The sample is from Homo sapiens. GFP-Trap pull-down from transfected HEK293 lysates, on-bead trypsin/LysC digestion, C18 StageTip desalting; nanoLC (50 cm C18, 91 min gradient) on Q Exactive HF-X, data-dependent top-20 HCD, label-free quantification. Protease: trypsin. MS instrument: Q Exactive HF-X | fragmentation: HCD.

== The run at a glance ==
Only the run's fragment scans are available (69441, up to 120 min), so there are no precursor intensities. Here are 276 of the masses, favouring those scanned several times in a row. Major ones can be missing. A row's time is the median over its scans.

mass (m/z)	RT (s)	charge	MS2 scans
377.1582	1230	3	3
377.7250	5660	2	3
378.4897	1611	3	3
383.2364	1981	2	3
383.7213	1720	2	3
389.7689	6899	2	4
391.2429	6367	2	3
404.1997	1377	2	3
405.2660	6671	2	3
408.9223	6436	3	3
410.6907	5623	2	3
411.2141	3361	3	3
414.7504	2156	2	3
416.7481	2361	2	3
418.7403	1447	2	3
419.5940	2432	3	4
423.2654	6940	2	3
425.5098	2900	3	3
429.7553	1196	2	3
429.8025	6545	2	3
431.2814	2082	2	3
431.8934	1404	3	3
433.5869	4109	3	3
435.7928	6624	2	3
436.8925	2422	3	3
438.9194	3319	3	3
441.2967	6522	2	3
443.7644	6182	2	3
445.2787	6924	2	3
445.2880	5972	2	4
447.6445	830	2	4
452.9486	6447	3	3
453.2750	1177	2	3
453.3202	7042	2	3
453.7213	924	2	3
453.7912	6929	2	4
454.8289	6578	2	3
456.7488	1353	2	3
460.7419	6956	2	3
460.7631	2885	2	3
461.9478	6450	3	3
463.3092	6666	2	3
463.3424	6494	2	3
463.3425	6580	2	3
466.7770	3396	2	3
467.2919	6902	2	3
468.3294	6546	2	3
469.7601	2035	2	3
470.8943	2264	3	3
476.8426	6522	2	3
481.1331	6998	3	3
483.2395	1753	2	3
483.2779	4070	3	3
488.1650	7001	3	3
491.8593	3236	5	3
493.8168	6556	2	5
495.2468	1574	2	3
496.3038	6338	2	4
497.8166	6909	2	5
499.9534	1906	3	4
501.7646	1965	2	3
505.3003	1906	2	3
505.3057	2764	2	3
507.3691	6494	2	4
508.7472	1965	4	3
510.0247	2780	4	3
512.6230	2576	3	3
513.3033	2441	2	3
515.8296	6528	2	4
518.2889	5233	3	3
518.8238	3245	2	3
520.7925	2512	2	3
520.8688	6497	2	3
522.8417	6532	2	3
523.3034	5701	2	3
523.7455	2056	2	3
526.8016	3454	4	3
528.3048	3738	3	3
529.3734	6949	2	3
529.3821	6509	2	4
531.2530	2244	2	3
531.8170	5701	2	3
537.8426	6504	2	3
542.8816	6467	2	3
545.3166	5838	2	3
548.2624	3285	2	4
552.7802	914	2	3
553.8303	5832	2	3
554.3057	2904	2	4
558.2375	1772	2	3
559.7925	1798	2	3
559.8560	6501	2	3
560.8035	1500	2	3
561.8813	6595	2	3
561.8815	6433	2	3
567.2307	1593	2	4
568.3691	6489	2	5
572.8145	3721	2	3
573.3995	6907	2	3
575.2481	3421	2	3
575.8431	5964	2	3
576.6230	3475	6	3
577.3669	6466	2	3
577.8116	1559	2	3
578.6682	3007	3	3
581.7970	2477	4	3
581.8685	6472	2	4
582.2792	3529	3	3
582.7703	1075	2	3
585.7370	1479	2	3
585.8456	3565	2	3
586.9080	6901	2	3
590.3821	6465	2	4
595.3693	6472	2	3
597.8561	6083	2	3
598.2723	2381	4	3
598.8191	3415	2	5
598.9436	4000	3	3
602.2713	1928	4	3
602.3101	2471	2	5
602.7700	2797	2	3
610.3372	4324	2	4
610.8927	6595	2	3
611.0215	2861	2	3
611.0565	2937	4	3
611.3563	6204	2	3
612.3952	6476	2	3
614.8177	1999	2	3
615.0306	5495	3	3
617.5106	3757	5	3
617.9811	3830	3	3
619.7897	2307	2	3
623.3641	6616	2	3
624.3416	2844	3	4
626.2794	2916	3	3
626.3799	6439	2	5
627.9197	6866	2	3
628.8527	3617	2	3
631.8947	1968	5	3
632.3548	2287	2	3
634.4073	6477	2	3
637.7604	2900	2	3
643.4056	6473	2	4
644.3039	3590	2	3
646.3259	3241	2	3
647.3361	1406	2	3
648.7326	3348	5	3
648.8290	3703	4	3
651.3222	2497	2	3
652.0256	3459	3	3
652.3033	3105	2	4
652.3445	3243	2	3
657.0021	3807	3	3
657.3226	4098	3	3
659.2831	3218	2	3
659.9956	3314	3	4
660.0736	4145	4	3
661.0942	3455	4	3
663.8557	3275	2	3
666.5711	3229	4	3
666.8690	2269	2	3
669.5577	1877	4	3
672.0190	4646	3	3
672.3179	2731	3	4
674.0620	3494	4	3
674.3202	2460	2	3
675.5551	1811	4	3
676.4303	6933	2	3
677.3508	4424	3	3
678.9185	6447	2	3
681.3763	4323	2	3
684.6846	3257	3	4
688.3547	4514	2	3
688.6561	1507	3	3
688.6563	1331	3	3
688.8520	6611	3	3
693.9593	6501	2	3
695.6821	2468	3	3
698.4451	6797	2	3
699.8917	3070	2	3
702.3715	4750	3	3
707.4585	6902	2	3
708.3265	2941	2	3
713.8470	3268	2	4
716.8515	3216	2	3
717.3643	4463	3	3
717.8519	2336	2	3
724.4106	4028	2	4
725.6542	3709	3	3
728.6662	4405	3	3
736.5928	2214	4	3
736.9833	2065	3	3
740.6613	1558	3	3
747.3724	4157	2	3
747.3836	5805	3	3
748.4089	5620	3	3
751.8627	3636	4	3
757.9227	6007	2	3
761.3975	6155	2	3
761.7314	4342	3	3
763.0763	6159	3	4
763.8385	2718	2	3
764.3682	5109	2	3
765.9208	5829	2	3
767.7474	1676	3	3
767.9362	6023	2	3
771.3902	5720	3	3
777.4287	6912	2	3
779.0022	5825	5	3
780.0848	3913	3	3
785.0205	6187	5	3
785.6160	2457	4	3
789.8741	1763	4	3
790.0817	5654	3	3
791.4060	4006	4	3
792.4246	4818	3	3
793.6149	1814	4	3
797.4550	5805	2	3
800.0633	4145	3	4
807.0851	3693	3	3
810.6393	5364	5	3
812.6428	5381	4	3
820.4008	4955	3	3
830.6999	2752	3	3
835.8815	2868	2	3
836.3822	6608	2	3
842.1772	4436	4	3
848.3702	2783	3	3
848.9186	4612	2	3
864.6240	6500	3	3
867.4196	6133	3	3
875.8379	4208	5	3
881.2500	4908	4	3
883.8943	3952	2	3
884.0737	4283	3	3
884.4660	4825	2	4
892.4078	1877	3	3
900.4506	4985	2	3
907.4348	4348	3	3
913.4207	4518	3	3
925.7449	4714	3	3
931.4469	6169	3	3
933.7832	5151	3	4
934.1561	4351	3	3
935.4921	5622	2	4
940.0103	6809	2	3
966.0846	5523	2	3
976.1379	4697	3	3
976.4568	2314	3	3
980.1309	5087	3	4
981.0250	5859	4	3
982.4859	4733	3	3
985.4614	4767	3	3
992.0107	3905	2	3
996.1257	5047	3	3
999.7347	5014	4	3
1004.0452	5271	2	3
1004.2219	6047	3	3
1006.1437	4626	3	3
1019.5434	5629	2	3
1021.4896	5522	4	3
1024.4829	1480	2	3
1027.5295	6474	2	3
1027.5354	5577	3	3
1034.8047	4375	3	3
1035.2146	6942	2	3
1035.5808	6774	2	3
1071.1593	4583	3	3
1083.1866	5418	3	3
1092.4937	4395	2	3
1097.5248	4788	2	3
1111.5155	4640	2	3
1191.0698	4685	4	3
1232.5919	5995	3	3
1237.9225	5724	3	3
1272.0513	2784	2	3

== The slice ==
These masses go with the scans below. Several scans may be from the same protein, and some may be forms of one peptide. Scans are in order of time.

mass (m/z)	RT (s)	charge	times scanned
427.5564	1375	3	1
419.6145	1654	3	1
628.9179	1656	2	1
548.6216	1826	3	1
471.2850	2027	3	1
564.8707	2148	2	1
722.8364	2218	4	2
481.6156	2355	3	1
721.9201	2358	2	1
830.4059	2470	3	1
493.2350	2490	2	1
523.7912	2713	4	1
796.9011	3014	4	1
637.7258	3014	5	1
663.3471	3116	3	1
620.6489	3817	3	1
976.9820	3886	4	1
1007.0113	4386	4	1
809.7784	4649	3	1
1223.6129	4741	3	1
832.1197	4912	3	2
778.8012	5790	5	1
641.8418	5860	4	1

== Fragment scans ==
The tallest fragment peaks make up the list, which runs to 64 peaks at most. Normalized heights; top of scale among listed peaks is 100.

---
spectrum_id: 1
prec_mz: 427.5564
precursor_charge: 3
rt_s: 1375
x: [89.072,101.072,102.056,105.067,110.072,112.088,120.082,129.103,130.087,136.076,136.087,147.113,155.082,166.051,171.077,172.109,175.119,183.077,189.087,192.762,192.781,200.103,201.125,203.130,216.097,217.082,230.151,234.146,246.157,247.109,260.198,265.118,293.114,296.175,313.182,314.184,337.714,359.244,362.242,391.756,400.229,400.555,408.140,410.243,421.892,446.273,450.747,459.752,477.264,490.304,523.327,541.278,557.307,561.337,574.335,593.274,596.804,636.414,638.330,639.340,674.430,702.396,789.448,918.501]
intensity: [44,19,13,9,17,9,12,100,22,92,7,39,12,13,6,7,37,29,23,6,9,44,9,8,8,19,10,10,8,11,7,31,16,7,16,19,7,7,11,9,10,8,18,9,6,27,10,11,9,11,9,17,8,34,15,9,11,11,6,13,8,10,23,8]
Assignments: immonium Q 101.072 | immonium E 102.056 | y1-H2O 129.103 | y1-NH3 130.087 | immonium Y 136.076 | y1 147.113 | a2 172.109 | b2-NH3 183.077 | b2 200.103 | y2 234.146 | y6 2+ 337.714 | y3 362.242 | internal YED 408.140 | y8-H2O 2+ 450.747 | y8 2+ 459.752 | y4 490.304 | y9 2+ 541.278 | y5 561.337 | y10-NH3 2+ 596.804 | y6 674.430 | y7 789.448 | y8 918.501
Proposed sequence: AQYEDIAQKSK (good, 90%)
From: Keratin, type II cytoskeletal 1 (KRT1, P04264) (or a close relative), a common contaminant

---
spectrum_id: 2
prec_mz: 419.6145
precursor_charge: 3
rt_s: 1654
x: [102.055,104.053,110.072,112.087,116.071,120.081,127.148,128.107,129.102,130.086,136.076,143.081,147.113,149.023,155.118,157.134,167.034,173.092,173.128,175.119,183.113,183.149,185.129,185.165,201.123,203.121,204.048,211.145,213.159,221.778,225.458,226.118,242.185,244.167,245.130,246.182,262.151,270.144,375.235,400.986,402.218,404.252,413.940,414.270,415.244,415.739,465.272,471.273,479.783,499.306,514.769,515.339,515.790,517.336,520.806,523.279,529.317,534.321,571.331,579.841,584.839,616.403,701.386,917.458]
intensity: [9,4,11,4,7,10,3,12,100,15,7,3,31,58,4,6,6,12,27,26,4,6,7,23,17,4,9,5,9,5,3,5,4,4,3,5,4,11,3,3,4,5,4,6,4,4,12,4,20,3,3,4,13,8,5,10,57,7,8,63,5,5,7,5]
Assignments: y1-H2O 129.102 | y1-NH3 130.086 | y1 147.113 | b2-NH3 211.145 | y2 246.182 | y4 404.252 | p-NH3 3+ 413.940 | y8-H2O 2+ 414.270 | y10 2+ 515.339 | y5 517.336 | y6 616.403
Proposed sequence: KVIATKVLGTVK (tentative, 45%) or KVLATKVLGTVK (tentative, 45%)
I/L variants: identical fragment masses.
From: Y-box-binding protein 1 (YBX1, P67809) (or a close relative)

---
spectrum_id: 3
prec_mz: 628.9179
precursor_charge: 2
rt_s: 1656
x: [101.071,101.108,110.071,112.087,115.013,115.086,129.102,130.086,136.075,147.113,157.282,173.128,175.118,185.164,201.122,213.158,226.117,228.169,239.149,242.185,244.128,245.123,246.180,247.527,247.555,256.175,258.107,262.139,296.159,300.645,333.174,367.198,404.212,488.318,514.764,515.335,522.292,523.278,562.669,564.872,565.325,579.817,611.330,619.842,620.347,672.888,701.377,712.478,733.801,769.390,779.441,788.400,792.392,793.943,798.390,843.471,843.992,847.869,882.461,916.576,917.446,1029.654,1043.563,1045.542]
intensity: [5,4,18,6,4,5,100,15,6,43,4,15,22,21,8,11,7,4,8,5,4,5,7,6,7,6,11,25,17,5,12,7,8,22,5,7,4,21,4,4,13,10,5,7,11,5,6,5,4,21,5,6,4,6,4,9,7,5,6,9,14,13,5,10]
Assignments: a1 101.108 | y1-H2O 129.102 | y1-NH3 130.086 | y1 147.113 | b2 228.169 | y2 246.180 | y10 2+ 515.335 | y11 2+ 564.872 | y9 916.576 | y10 1029.654
Proposed sequence: KVIATKVLGTVK (tentative, 45%) or KVLATKVLGTVK (tentative, 45%)
I/L variants: identical fragment masses.
From: Y-box-binding protein 1 (YBX1, P67809) (or a close relative)

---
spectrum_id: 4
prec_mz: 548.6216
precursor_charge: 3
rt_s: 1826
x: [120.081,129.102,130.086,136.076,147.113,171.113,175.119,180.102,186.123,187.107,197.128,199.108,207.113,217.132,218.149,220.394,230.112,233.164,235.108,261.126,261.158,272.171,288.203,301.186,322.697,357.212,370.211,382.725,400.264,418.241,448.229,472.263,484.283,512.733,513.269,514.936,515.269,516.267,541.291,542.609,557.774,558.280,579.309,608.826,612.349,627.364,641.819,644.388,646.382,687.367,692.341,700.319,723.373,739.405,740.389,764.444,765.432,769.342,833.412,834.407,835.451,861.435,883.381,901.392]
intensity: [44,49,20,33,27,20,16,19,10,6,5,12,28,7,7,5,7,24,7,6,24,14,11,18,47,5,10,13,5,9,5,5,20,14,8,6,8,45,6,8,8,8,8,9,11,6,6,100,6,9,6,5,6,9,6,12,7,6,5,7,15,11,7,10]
Assignments: immonium F 120.081 | a2 171.113 | y1 175.119 | b2 199.108 | y2 272.171 | y5 2+ 322.697 | y3 400.264 | y14 3+ 514.936 | y14 3+ iso1 515.269 | p-H2O 3+ 542.609 | y11 2+ 608.826 | y5-NH3 627.364 | y5 644.388 | b7 700.319 | y13 2+ 723.373 | b8-H2O 769.342 | b9-H2O 883.381 | b9 901.392
Proposed sequence: TPTQTNGSNVPFKPR (firm, 99%)
From: General transcription factor II-I (GTF2I, P78347)

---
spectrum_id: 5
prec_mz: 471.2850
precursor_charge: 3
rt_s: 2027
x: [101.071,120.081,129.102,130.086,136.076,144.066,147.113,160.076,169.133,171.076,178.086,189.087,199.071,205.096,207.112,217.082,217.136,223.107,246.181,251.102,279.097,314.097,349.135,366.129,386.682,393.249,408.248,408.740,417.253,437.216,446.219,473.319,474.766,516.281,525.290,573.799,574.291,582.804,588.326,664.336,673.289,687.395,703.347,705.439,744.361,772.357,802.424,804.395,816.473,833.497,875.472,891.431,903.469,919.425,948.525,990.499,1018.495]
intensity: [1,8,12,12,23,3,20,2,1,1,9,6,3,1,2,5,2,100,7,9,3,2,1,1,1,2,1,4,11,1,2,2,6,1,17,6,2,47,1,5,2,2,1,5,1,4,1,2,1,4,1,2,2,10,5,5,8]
Assignments: immonium Q 101.071 | y4 473.319
Proposed sequence: LREVQAEIGKLR (tentative, 60%) or something else (tentative, 40%)
From: E3 ubiquitin-protein ligase BRE1B (RNF40, O75150), if the peptide is right
Another precursor seems to contribute: SYDTDQGRVFVK, charge 3, m/z 472.24; its peaks: y1 147.113 | y2 246.181 | b2 251.102 | b3 366.129 | y3 393.249 | y6 705.439 | y7 833.497 | y8 948.525

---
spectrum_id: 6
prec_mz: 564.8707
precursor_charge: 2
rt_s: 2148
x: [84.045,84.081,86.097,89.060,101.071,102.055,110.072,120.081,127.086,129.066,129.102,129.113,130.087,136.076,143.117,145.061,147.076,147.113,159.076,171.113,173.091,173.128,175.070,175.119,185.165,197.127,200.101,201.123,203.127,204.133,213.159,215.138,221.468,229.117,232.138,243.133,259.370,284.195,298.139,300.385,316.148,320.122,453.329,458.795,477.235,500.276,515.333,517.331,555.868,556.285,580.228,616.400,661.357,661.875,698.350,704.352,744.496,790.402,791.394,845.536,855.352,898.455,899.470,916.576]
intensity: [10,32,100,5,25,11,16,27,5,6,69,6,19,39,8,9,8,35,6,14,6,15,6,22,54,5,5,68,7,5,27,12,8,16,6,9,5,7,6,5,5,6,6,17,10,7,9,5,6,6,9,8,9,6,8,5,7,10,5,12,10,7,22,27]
Assignments: immonium K-NH3 84.081 | immonium L/I 86.097 | y1-H2O 129.102 | y1-NH3 130.087 | y1 147.113 | a2 185.165 | b2 213.159 | b3 284.195 | y9 2+ 458.795 | y10 2+ 515.333 | y5 517.331 | p-H2O 2+ 555.868 | y6 616.400 | y7 744.496 | y8 845.536 | y9 916.576
Proposed sequence: VIATKVLGTVK (tentative, 50%) or VLATKVLGTVK (tentative, 50%)
I/L variants: identical fragment masses.
From: Y-box-binding protein 1 (YBX1, P67809) (or a close relative)

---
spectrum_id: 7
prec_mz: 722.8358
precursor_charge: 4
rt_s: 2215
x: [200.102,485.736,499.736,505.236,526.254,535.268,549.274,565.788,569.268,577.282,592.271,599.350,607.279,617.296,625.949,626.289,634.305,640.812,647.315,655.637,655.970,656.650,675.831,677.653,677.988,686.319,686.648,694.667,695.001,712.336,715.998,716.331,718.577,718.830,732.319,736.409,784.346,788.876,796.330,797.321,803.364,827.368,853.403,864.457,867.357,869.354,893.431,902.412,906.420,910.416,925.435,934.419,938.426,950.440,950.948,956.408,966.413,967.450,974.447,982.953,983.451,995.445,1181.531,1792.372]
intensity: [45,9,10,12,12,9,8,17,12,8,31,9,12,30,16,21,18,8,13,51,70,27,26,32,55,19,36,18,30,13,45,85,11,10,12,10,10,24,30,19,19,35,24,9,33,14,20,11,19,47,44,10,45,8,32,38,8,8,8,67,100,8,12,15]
Assignments: b13 3+ 526.254 | b9 2+ 565.788 | b14 3+ 569.268 | y9 2+ 592.271 | b5 599.350 | b15 3+ 607.279 | y20 4+ 626.289 | b10 2+ 647.315 | b11 2+ 675.831 | y5 712.336 | p-NH3 4+ 718.577 | p-NH3 4+ iso1 718.830 | b6 736.409 | b13 2+ 788.876 | y6 827.368 | b14 2+ 853.403 | b7 864.457 | b15 2+ 910.416 | y7 956.408
Proposed sequence: RETIVHQHEYGPEENLEDDMYRK (firm, 99%)
From: DNA repair protein complementing XP-A cells (XPA, P23025)

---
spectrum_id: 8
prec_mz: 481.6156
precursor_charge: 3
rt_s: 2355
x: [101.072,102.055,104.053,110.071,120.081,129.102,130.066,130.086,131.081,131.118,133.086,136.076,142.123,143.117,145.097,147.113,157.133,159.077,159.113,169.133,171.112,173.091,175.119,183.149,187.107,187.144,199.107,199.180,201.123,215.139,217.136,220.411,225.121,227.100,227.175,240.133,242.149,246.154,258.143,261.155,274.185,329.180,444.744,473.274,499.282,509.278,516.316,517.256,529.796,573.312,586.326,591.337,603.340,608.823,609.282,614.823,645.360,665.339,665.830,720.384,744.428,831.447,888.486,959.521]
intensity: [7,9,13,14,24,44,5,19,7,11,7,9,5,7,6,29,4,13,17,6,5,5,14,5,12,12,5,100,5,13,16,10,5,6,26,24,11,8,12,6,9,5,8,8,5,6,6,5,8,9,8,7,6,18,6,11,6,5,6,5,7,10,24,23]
Assignments: immonium E 102.055 | y1-H2O 129.102 | y1-NH3 130.086 | y2 2+ 131.081 | y1 147.113 | a2 199.180 | b2 227.175 | internal ASV-H2O 240.133 | internal ASV 258.143 | y2 261.155 | internal ASVA 329.180 | y8 2+ 444.744 | y4 516.316 | y10 2+ 529.796 | y11 2+ 573.312 | y12 2+ 608.823 | y5 645.360 | y6 744.428 | y7 831.447 | y8 888.486 | y9 959.521
Proposed sequence: LIASVAGSVERVNK (firm, 99%)
From: Exosome complex component RRP4 (EXOSC2, Q13868)

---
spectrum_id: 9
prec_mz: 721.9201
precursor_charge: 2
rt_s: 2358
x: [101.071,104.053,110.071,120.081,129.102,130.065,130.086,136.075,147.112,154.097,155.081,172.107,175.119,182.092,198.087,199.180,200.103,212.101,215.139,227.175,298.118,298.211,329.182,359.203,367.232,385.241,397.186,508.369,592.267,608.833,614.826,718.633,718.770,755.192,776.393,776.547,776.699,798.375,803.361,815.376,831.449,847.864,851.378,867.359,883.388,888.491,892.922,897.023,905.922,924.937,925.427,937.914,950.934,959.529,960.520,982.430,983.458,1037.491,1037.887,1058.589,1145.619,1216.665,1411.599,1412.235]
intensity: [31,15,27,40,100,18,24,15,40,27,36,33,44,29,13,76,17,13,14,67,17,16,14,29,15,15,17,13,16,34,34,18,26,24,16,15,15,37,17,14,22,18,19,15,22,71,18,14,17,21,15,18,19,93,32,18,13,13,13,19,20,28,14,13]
The same neutral mass as scan 8, at another charge and at about the same time. Recurring here: that scan's b2, y1, y8, y9 and y12 2+.
Assignments: y1-H2O 129.102 | y1-NH3 130.086 | y1 147.112 | a2 199.180 | b2 227.175 | b3 298.211 | internal ASVA 329.182 | b4-H2O 367.232 | b4 385.241 | y12 2+ 608.833 | y8 888.491 | y9 959.529 | y10 1058.589 | y11 1145.619 | y12 1216.665
Proposed sequence: LIASVAGSVERVNK (good, 90%)
From: Exosome complex component RRP4 (EXOSC2, Q13868)

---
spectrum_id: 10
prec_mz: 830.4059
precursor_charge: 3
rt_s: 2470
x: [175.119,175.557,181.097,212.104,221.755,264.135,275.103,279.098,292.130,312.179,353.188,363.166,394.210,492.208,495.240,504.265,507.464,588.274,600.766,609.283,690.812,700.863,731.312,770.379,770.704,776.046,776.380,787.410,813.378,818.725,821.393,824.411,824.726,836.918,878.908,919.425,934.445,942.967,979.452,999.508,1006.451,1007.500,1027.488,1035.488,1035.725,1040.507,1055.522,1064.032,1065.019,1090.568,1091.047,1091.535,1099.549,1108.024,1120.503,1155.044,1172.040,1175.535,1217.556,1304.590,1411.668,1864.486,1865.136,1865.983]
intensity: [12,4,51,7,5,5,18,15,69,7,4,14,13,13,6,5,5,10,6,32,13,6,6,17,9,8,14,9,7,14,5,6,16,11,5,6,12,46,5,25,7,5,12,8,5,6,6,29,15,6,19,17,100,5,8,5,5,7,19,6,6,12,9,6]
Assignments: a2 264.135 | b2-NH3 275.103 | b2 292.130 | b3 363.166 | y6 2+ 394.210 | b4 492.208 | y8 2+ 495.240 | y10 2+ 588.274 | y6-NH3 770.379 | y20 3+ 776.046 | y20 3+ iso1 776.380 | y6 787.410 | p-H2O 3+ 824.411 | p-NH3 3+ 824.726 | y14 2+ 836.918 | y16-NH3 2+ 934.445 | y16 2+ 942.967 | y17 2+ 999.508 | b18-NH3 2+ 1035.488 | y18-NH3 2+ 1055.522 | y18 2+ 1064.032 | y19-NH3 2+ 1091.047 | y19 2+ 1099.549 | b19 2+ 1108.024 | y20-NH3 2+ 1155.044 | b20 2+ 1172.040 | y10 1175.535 | y11 1304.590
Proposed sequence: YQAEIPDRLVEGESDNRNQQK (firm, 99%)
From: Metastasis-associated protein MTA2 (MTA2, O94776)

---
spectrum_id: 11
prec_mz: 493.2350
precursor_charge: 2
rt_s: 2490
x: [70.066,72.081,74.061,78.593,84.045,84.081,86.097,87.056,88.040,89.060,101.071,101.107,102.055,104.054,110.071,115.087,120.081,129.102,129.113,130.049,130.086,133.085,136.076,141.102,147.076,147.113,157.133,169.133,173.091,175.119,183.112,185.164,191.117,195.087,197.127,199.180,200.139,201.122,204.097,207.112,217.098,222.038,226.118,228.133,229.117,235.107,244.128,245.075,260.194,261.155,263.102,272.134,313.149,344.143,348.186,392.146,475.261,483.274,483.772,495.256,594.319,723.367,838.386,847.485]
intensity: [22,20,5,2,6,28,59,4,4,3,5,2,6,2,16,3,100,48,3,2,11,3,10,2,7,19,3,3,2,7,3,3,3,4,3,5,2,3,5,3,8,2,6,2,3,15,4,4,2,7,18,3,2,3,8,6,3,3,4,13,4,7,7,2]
Assignments: immonium V 72.081 | immonium E-H2O 84.045 | immonium K-NH3 84.081 | immonium N 87.056 | immonium D 88.040 | immonium K 101.107 | immonium E 102.055 | immonium F 120.081 | y1-H2O 129.102 | y1-NH3 130.086 | y1 147.113 | internal EV-CO 201.122 | internal EV 229.117 | a2 235.107 | y2-NH3 244.128 | internal DE 245.075 | y2 261.155 | b2 263.102 | internal DEV 344.143 | y3 348.186 | b3 392.146 | y4 495.256 | y5 594.319 | y6 723.367 | y7 838.386
Proposed sequence: FDEVFSNK (firm, 99%)
From: Wings apart-like protein homolog (WAPL, Q7Z5K2)

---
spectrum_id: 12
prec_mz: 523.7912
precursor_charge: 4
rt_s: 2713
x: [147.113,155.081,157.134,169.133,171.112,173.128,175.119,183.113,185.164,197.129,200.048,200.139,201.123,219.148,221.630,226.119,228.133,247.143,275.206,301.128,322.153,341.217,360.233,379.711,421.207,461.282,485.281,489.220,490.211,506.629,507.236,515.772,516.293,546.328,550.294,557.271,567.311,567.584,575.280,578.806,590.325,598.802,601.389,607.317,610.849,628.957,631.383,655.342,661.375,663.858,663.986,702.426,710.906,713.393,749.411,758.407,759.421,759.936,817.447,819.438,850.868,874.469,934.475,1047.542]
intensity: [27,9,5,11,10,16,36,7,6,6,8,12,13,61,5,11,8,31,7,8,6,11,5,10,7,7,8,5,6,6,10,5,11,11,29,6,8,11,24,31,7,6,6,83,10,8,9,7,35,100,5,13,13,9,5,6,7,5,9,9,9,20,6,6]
Assignments: y1 147.113 | y2 275.206 | b4 421.207 | y13 3+ 506.629 | y9 2+ 546.328 | b6-H2O 557.271 | b6 575.280 | y10 2+ 610.849 | y11 2+ 661.375 | y12 2+ 710.906
Proposed sequence: YGLSPGPVTESTRPVYLKK (good, 90%)
From: Inner nuclear membrane protein Man1 (LEMD3, Q9Y2U8)

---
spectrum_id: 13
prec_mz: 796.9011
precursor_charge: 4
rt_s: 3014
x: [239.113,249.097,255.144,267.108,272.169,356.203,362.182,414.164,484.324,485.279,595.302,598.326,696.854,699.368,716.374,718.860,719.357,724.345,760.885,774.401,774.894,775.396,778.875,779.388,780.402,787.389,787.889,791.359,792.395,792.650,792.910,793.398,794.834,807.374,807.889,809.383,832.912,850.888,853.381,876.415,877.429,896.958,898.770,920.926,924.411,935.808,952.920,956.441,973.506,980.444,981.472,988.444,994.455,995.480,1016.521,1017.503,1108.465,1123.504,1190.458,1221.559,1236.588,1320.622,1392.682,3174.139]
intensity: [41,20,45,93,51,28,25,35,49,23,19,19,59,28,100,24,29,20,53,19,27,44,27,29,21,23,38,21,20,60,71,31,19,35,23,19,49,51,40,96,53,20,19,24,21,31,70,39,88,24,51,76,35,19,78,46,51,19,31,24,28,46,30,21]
Assignments: a2 239.113 | b2-H2O 249.097 | b2 267.108 | b3-H2O 362.182 | y4 595.302 | y12 2+ 696.854 | b12 2+ 718.860 | b12 2+ iso1 719.357 | y5 724.345 | y13 2+ 760.885 | b13 2+ 775.396 | p-H2O 4+ 792.395 | p-NH3 4+ 792.650 | b14 2+ 832.912 | y6 853.381 | b15 2+ 896.958 | y24 3+ 935.808 | y25 3+ 973.506 | y7 981.472 | y26 3+ 1016.521 | y12 1392.682
Proposed sequence: HELLNSTREDLQLDKPASGVKEEWYAR (good, 90%)
From: General transcription factor II-I (GTF2I, P78347)

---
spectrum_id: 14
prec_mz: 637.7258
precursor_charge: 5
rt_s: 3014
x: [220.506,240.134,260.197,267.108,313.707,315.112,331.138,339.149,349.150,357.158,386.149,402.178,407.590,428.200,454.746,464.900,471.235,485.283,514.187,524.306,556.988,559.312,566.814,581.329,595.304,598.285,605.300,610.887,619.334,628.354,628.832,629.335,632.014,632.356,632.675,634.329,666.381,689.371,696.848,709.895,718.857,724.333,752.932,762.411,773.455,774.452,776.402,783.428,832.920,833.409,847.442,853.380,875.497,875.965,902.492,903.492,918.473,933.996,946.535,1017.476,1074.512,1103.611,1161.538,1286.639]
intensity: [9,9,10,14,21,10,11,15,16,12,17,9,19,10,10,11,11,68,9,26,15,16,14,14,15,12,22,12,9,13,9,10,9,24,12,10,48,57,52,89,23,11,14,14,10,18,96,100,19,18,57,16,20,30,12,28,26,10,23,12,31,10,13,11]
The same neutral mass as scan 13, at another charge and at about the same time. Recurring here: scan 13's b2, b12 2+, b14 2+, y5, y6 and y12 2+.
Assignments: b2 267.108 | y12 3+ 464.900 | b10 2+ 598.285 | y12 2+ 696.848 | b12 2+ 718.857 | y5 724.333 | b14 2+ 832.920 | y6 853.380 | b23-H2O 2+ 1286.639
Proposed sequence: HELLNSTREDLQLDKPASGVKEEWYAR (good, 90%)
From: General transcription factor II-I (GTF2I, P78347)

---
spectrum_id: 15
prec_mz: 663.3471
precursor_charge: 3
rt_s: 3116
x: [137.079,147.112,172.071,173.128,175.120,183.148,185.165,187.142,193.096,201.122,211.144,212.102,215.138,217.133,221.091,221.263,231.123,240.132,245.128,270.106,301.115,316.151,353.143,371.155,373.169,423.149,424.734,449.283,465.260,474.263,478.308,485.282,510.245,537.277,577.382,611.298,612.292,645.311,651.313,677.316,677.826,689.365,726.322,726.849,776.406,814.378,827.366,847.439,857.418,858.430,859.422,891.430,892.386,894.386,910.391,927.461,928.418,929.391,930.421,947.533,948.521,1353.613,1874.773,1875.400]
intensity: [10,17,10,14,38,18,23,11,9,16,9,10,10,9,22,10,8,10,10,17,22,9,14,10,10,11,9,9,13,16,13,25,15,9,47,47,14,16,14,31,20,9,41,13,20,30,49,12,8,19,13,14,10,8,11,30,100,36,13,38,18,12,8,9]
Assignments: y1 175.120 | internal PGD 270.106 | internal PGDT 371.155 | internal HLVV 449.283 | b9-H2O 2+ 465.260 | b9 2+ 474.263 | b4 478.308 | y4 510.245 | b5 577.382 | y5 611.298 | b13 2+ 689.365 | y6 726.322 | y7 827.366 | y8-H2O 910.391 | y8 928.418 | b9 947.533
Proposed sequence: KHLVVPGDTITTDTGFMR (firm, 99%)
From: Exosome complex component RRP4 (EXOSC2, Q13868)

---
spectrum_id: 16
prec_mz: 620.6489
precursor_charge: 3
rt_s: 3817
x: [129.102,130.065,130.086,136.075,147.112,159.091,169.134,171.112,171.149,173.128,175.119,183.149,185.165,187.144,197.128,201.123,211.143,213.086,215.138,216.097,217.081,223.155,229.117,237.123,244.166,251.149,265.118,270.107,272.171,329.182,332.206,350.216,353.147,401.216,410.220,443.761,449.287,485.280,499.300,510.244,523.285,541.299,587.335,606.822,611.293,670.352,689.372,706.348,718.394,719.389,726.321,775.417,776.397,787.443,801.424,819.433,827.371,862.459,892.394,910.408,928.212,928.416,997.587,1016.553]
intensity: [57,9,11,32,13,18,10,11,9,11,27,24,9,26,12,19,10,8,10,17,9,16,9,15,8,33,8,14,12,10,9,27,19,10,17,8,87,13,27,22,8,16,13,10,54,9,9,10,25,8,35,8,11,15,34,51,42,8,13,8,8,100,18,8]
Compared with scan 15, the neutral mass is about 128.09 Da lighter. Shared peaks include scan 15's y1, y4, y5, y6, y7 and y8. Shifted by that mass, divided by the ion's charge: that scan's b4 to 350.216 (b3 here), b5 to 449.287 (b4 here), b9 to 819.433 (b8 here), b9 2+ to 410.220 (b8 2+ here).
Assignments: internal VP-CO 169.134 | y1 175.119 | internal TI-CO 187.144 | internal VP 197.128 | internal TI 215.138 | internal DT 217.081 | a2 223.155 | b2 251.149 | internal PGD 270.107 | b3-H2O 332.206 | b3 350.216 | b8-H2O 2+ 401.216 | b8 2+ 410.220 | b4 449.287 | y4 510.244 | y5 611.293 | b7 718.394 | y6 726.321 | b8-H2O 801.424 | b8 819.433 | y7 827.371 | y8-H2O 910.408 | y8 928.416
Proposed sequence: HLVVPGDTITTDTGFMR (firm, 99%)
From: Exosome complex component RRP4 (EXOSC2, Q13868)

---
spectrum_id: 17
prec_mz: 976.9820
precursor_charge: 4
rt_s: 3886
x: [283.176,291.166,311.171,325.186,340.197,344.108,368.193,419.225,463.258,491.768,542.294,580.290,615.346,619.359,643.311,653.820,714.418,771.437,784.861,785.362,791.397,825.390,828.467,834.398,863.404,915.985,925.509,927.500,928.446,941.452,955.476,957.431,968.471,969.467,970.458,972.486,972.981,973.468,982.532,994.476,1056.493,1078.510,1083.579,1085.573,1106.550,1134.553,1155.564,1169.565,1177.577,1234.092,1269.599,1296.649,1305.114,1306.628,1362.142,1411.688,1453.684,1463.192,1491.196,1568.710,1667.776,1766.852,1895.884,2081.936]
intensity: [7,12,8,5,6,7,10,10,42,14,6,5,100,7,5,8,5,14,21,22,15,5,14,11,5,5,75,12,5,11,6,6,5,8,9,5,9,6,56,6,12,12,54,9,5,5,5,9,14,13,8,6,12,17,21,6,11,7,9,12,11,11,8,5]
Assignments: y3 291.166 | internal PGGV 311.171 | internal PVQ 325.186 | y4 419.225 | y10 2+ 463.258 | y11 2+ 491.768 | y12 2+ 542.294 | b11-H2O 2+ 580.290 | y6 615.346 | b5 619.359 | b12 2+ 653.820 | y7 714.418 | y8 771.437 | b14 2+ 784.861 | b14 2+ iso1 785.362 | b7 791.397 | b15-H2O 2+ 825.390 | y9 828.467 | b15 2+ 834.398 | y10 925.509 | b27 3+ 941.452 | b18-NH3 2+ 968.471 | p-H2O 4+ 972.486 | y11 982.532 | b10 1078.510 | y12 1083.579 | b22 2+ 1169.565 | b11 1177.577 | b23 2+ 1234.092 | b24 2+ 1269.599 | b25 2+ 1305.114 | b12 1306.628 | b26 2+ 1362.142 | b27 2+ 1411.688 | b13 1453.684 | b14 1568.710 | b15 1667.776 | b16 1766.852 | b17 1895.884 | b19 2081.936
Proposed sequence: YLRSVGDGETVEFDVVEGEKGAEAANVTGPGGVPVQGSK (firm, 99%)
From: Y-box-binding protein 1 (YBX1, P67809)

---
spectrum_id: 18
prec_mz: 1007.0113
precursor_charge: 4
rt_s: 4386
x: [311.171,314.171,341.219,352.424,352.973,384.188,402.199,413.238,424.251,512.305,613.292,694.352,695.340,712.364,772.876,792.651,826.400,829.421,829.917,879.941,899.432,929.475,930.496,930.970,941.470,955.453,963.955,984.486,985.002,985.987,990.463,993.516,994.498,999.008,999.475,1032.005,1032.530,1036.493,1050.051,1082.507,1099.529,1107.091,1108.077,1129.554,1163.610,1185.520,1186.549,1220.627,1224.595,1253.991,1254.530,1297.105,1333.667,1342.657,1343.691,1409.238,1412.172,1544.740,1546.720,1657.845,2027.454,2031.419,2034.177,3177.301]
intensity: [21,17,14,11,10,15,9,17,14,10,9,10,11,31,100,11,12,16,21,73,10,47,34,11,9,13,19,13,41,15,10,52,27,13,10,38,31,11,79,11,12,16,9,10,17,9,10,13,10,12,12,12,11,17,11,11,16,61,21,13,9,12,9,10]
Assignments: internal PNV 311.171 | internal LNI 341.219 | b4-H2O 384.188 | b4 402.199 | b6 613.292 | b7-H2O 694.352 | b7-NH3 695.340 | b7 712.364 | y13 2+ 772.876 | b8 826.400 | y14 2+ 829.421 | y14 2+ iso1 829.917 | y15 2+ 879.941 | y16 2+ 929.475 | y17-H2O 2+ 984.486 | y17-NH3 2+ 985.002 | y17 2+ 993.516 | y18 2+ 1050.051 | b11-NH3 1082.507 | b11 1099.529 | y20 2+ 1163.610 | b12 1186.549 | y23-NH3 2+ 1333.667 | b14 1342.657 | y13 1544.740 | y14 1657.845
Proposed sequence: INSSPNVNTTASGVEDLNIIQVTIPDDDNERLSKVEK (good, 90%)
From: General transcription factor II-I (GTF2I, P78347)

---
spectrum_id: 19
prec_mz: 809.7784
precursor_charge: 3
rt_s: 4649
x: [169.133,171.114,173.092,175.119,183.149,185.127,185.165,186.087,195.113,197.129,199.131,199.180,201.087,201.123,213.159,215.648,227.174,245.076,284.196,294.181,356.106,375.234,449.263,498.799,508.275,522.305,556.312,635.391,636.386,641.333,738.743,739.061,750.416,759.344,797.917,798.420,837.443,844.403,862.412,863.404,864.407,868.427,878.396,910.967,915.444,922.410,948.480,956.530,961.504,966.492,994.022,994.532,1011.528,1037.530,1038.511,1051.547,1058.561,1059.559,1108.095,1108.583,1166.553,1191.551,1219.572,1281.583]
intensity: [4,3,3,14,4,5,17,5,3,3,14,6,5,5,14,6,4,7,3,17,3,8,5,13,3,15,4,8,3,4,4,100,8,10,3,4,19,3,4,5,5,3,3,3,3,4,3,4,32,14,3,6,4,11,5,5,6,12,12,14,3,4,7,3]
Assignments: y1 175.119 | a2 185.165 | b2 213.159 | y3 2+ 215.648 | internal PPV 294.181 | y8 2+ 449.263 | y9 2+ 498.799 | y10 2+ 556.312 | y21 3+ 739.061 | y15 2+ 797.917 | y15 2+ iso1 798.420 | y18 2+ 961.504 | y20 2+ 1059.559 | y21 2+ 1108.095
Proposed sequence: VLPPVPTEGLTPDDVPALADRVR (good, 90%)
From: 1-acyl-sn-glycerol-3-phosphate acyltransferase alpha (AGPAT1, Q99943)

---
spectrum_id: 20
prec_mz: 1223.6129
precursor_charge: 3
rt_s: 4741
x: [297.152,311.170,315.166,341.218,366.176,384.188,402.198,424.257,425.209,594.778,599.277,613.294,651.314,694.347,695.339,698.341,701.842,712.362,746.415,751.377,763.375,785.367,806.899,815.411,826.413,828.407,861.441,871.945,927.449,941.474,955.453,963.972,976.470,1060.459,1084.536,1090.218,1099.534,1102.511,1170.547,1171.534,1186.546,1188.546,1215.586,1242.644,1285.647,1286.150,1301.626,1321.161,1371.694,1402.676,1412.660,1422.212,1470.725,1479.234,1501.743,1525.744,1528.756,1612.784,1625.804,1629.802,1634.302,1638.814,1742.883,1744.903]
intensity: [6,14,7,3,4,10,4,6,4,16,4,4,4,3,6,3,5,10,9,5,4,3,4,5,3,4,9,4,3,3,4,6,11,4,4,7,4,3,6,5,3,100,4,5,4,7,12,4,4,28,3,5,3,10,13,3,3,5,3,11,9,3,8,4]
Relative to scan 18, this peptide measures about 356.20 Da lighter. Shared peaks include that scan's b4, b6, b7, b8 and b11. Moved by the same mass, divided by the ion's charge: that scan's y13 to 1188.546 (y10 here), y13 2+ to 594.778 (y10 2+ here), y14 to 1301.626 (y11 here), y14 2+ to 651.314 (y11 2+ here), y15 2+ to 701.842 (y12 2+ here).
Assignments: b3-H2O 297.152 | internal PNV 311.170 | b3 315.166 | internal LNI 341.218 | b4-H2O 384.188 | b4 402.198 | y10 2+ 594.778 | b6 613.294 | y11 2+ 651.314 | b7-H2O 694.347 | b7-NH3 695.339 | y12 2+ 701.842 | b7 712.362 | y6 746.415 | y13 2+ 751.377 | y14-NH3 2+ 806.899 | y14 2+ 815.411 | b8 826.413 | y7 861.441 | y15 2+ 871.945 | b9 927.449 | y8 976.470 | b11 1099.534 | y10-H2O 1170.547 | y10-NH3 1171.534 | y10 1188.546 | y23 2+ 1285.647 | y23 2+ iso1 1286.150 | y11 1301.626 | y24 2+ 1321.161 | y25 2+ 1371.694 | y12 1402.676 | y26 2+ 1422.212 | y27-NH3 2+ 1470.725 | y27 2+ 1479.234 | y13 1501.743 | y28 2+ 1528.756 | y14-NH3 1612.784 | y30-NH3 2+ 1625.804 | y14 1629.802 | y30 2+ 1634.302 | y15 1742.883
Proposed sequence: INSSPNVNTTASGVEDLNIIQVTIPDDDNERLSK (firm, 99%)
From: General transcription factor II-I (GTF2I, P78347)

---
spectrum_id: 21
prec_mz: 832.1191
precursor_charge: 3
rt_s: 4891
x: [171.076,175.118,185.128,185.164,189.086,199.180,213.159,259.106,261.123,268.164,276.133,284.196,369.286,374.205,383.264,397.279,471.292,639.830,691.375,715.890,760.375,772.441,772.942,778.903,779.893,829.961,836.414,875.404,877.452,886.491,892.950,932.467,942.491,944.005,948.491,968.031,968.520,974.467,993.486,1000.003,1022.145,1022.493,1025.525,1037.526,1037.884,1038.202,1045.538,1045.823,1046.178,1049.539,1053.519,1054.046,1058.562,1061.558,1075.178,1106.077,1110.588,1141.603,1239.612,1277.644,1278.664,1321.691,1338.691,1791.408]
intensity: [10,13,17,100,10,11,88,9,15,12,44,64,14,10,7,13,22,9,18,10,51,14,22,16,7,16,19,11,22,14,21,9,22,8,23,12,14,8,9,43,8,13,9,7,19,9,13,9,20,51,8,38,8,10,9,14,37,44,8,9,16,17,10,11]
Assignments: y1 175.118 | internal AI 185.128 | a2 185.164 | b2 213.159 | b3 284.196 | a4 369.286 | internal VAIV 383.264 | b4 397.279 | y7 760.375 | y14 2+ 778.903 | y15 2+ 836.414 | y8 875.404 | y16 2+ 892.950 | y17 2+ 942.491 | y9 974.467 | y18 2+ 1000.003 | y19 2+ 1049.539 | y20 2+ 1106.077 | y21 2+ 1141.603
Proposed sequence: LVAIVDVIDQNRALVDGPCTQVR (firm, 99%)
From: Large ribosomal subunit protein eL14 (RPL14, P50914)

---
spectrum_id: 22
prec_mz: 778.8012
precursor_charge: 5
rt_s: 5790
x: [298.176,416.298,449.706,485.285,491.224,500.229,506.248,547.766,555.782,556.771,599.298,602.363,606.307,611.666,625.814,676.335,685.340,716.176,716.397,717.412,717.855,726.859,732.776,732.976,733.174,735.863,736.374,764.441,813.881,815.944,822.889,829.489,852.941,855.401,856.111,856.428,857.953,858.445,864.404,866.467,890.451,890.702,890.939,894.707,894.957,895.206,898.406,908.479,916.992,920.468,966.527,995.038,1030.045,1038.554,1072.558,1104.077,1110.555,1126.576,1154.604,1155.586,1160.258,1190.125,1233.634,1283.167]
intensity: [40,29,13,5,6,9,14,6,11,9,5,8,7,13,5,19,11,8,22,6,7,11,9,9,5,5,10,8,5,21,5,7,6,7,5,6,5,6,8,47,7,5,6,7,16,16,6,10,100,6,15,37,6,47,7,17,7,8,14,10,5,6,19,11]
Assignments: y3 416.298 | y5 602.363 | y16 3+ 611.666 | y6 716.397 | y34 5+ 736.374 | y13 2+ 764.441 | y14 2+ 815.944 | y7 829.489 | y15-NH3 2+ 857.953 | y15 2+ 866.467 | y16-NH3 2+ 908.479 | y16 2+ 916.992 | y17 2+ 966.527 | y18 2+ 995.038 | y19-NH3 2+ 1030.045 | y19 2+ 1038.554 | y30 3+ 1072.558 | y20 2+ 1104.077 | y21 2+ 1154.604 | y22 2+ 1190.125 | y23 2+ 1233.634 | y24 2+ 1283.167
Proposed sequence: LPTPTYGDLN[+0.9840]HLVSATMSGVTTCLRFPGQLNADLRK at M+2 (fair, 80%) or LPTPTYGDLNHLVSATMSGVTTCLRFPGQLNADLRK at M+3 (speculative, 5%)
Deamidation and a 13C precursor both add about 1 Da.
From: Tubulin beta-8 chain (TUBB8, Q3ZCM7) (or a close relative)

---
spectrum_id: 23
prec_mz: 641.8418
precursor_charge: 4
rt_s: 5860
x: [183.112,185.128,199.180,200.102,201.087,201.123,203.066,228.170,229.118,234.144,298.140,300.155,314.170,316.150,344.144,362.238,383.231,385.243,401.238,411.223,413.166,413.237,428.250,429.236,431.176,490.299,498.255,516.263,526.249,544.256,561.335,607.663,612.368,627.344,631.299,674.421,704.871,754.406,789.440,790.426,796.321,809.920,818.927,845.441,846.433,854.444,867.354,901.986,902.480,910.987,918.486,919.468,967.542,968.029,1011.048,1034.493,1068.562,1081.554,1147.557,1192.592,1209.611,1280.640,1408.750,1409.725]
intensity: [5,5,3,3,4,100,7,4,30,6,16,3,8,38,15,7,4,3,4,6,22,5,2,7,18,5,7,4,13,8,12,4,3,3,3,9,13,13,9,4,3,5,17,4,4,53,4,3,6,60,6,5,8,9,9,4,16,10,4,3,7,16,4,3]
Relative to scan 1, the neutral mass is about 1283.69 Da heavier. Shared peaks include that scan's y2, y3, y4, y5, y6, y7 and y8.
Assignments: b2-H2O 183.112 | internal IA 185.128 | internal AQ 200.102 | internal AE 201.087 | b2 201.123 | internal DS 203.066 | internal VK 228.170 | internal LD 229.118 | y2 234.144 | b3-H2O 298.140 | internal AEV 300.155 | internal IAE 314.170 | b3 316.150 | internal DLD 344.144 | y3 362.238 | internal SIIA 385.243 | a4 401.238 | b4-H2O 411.223 | internal IAEV 413.237 | internal AEVK 428.250 | b4 429.236 | internal DLDS 431.176 | y4 490.299 | a5 516.263 | b5-H2O 526.249 | b5 544.256 | y5 561.335 | y16 3+ 607.663 | b6 631.299 | y6 674.421 | y12 2+ 704.871 | y13 2+ 754.406 | y7 789.440 | y14-H2O 2+ 809.920 | y14 2+ 818.927 | y15-H2O 2+ 845.441 | y15 2+ 854.444 | y16-H2O 2+ 901.986 | y16-NH3 2+ 902.480 | y16 2+ 910.987 | y8 918.486 | y17 2+ 967.542 | y18 2+ 1011.048 | y19 2+ 1068.562 | y9 1081.554 | y10-NH3 1192.592 | y10 1209.611 | y11 1280.640 | y12 1408.750
Proposed sequence: SLDLDSIIAEVKAQYEDIAQKSK (firm, 99%)
From: Keratin, type II cytoskeletal 1 (KRT1, P04264) (or a close relative), a common contaminant

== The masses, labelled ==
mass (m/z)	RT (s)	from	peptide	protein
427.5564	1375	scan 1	AQYEDIAQKSK	KRT1 (or a close relative), a contaminant
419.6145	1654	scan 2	KVIATKVLGTVK (I or L uncertain)	YBX1 (or a close relative)
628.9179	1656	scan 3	KVIATKVLGTVK (I or L uncertain)	YBX1 (or a close relative)
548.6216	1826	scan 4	TPTQTNGSNVPFKPR	GTF2I
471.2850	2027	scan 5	LREVQAEIGKLR (uncertain)	RNF40, if the peptide is right
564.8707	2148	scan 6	VIATKVLGTVK (I or L uncertain)	YBX1 (or a close relative)
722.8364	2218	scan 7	RETIVHQHEYGPEENLEDDMYRK	XPA
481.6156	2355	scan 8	LIASVAGSVERVNK	EXOSC2
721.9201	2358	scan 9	LIASVAGSVERVNK	EXOSC2
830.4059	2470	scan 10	YQAEIPDRLVEGESDNRNQQK	MTA2
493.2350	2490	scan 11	FDEVFSNK	WAPL
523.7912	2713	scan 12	YGLSPGPVTESTRPVYLKK	LEMD3
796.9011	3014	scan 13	HELLNSTREDLQLDKPASGVKEEWYAR	GTF2I
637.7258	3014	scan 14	HELLNSTREDLQLDKPASGVKEEWYAR	GTF2I
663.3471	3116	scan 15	KHLVVPGDTITTDTGFMR	EXOSC2
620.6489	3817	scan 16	HLVVPGDTITTDTGFMR	EXOSC2
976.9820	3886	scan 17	YLRSVGDGETVEFDVVEGEKGAEAANVTGPGGVPVQGSK	YBX1
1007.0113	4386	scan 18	INSSPNVNTTASGVEDLNIIQVTIPDDDNERLSKVEK	GTF2I
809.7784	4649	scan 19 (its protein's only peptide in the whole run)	VLPPVPTEGLTPDDVPALADRVR	AGPAT1 (rests on one peptide)
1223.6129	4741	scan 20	INSSPNVNTTASGVEDLNIIQVTIPDDDNERLSK	GTF2I
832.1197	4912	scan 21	LVAIVDVIDQNRALVDGPCTQVR	RPL14
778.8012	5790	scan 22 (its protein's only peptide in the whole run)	LPTPTYGDLN[+0.9840]HLVSATMSGVTTCLRFPGQLNADLRK at M+2 (uncertain)	TUBB8 (or a close relative) (rests on one peptide)
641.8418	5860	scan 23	SLDLDSIIAEVKAQYEDIAQKSK	KRT1 (or a close relative), a contaminant

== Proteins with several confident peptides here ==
- Scans 1 and 23: 2 peptides of Keratin, type II cytoskeletal 1 (KRT1, P04264), a common contaminant. These scans cover residues 344-366 of its 644 residues.
- Scans 2, 3, 6 and 17: 3 peptides of Y-box-binding protein 1 (YBX1, P67809). These scans cover residues 53-64 and 99-137 of its 324 residues. 2 of the peptides could also come from a close relative.
- Scans 4, 13, 14, 18 and 20: 4 peptides of General transcription factor II-I (GTF2I, P78347). These scans cover residues 436-462, 703-717 and 828-864 of its 998 residues.
- Scans 8, 9, 15 and 16: 3 peptides of Exosome complex component RRP4 (EXOSC2, Q13868). These scans cover residues 24-41 and 52-65 of its 293 residues.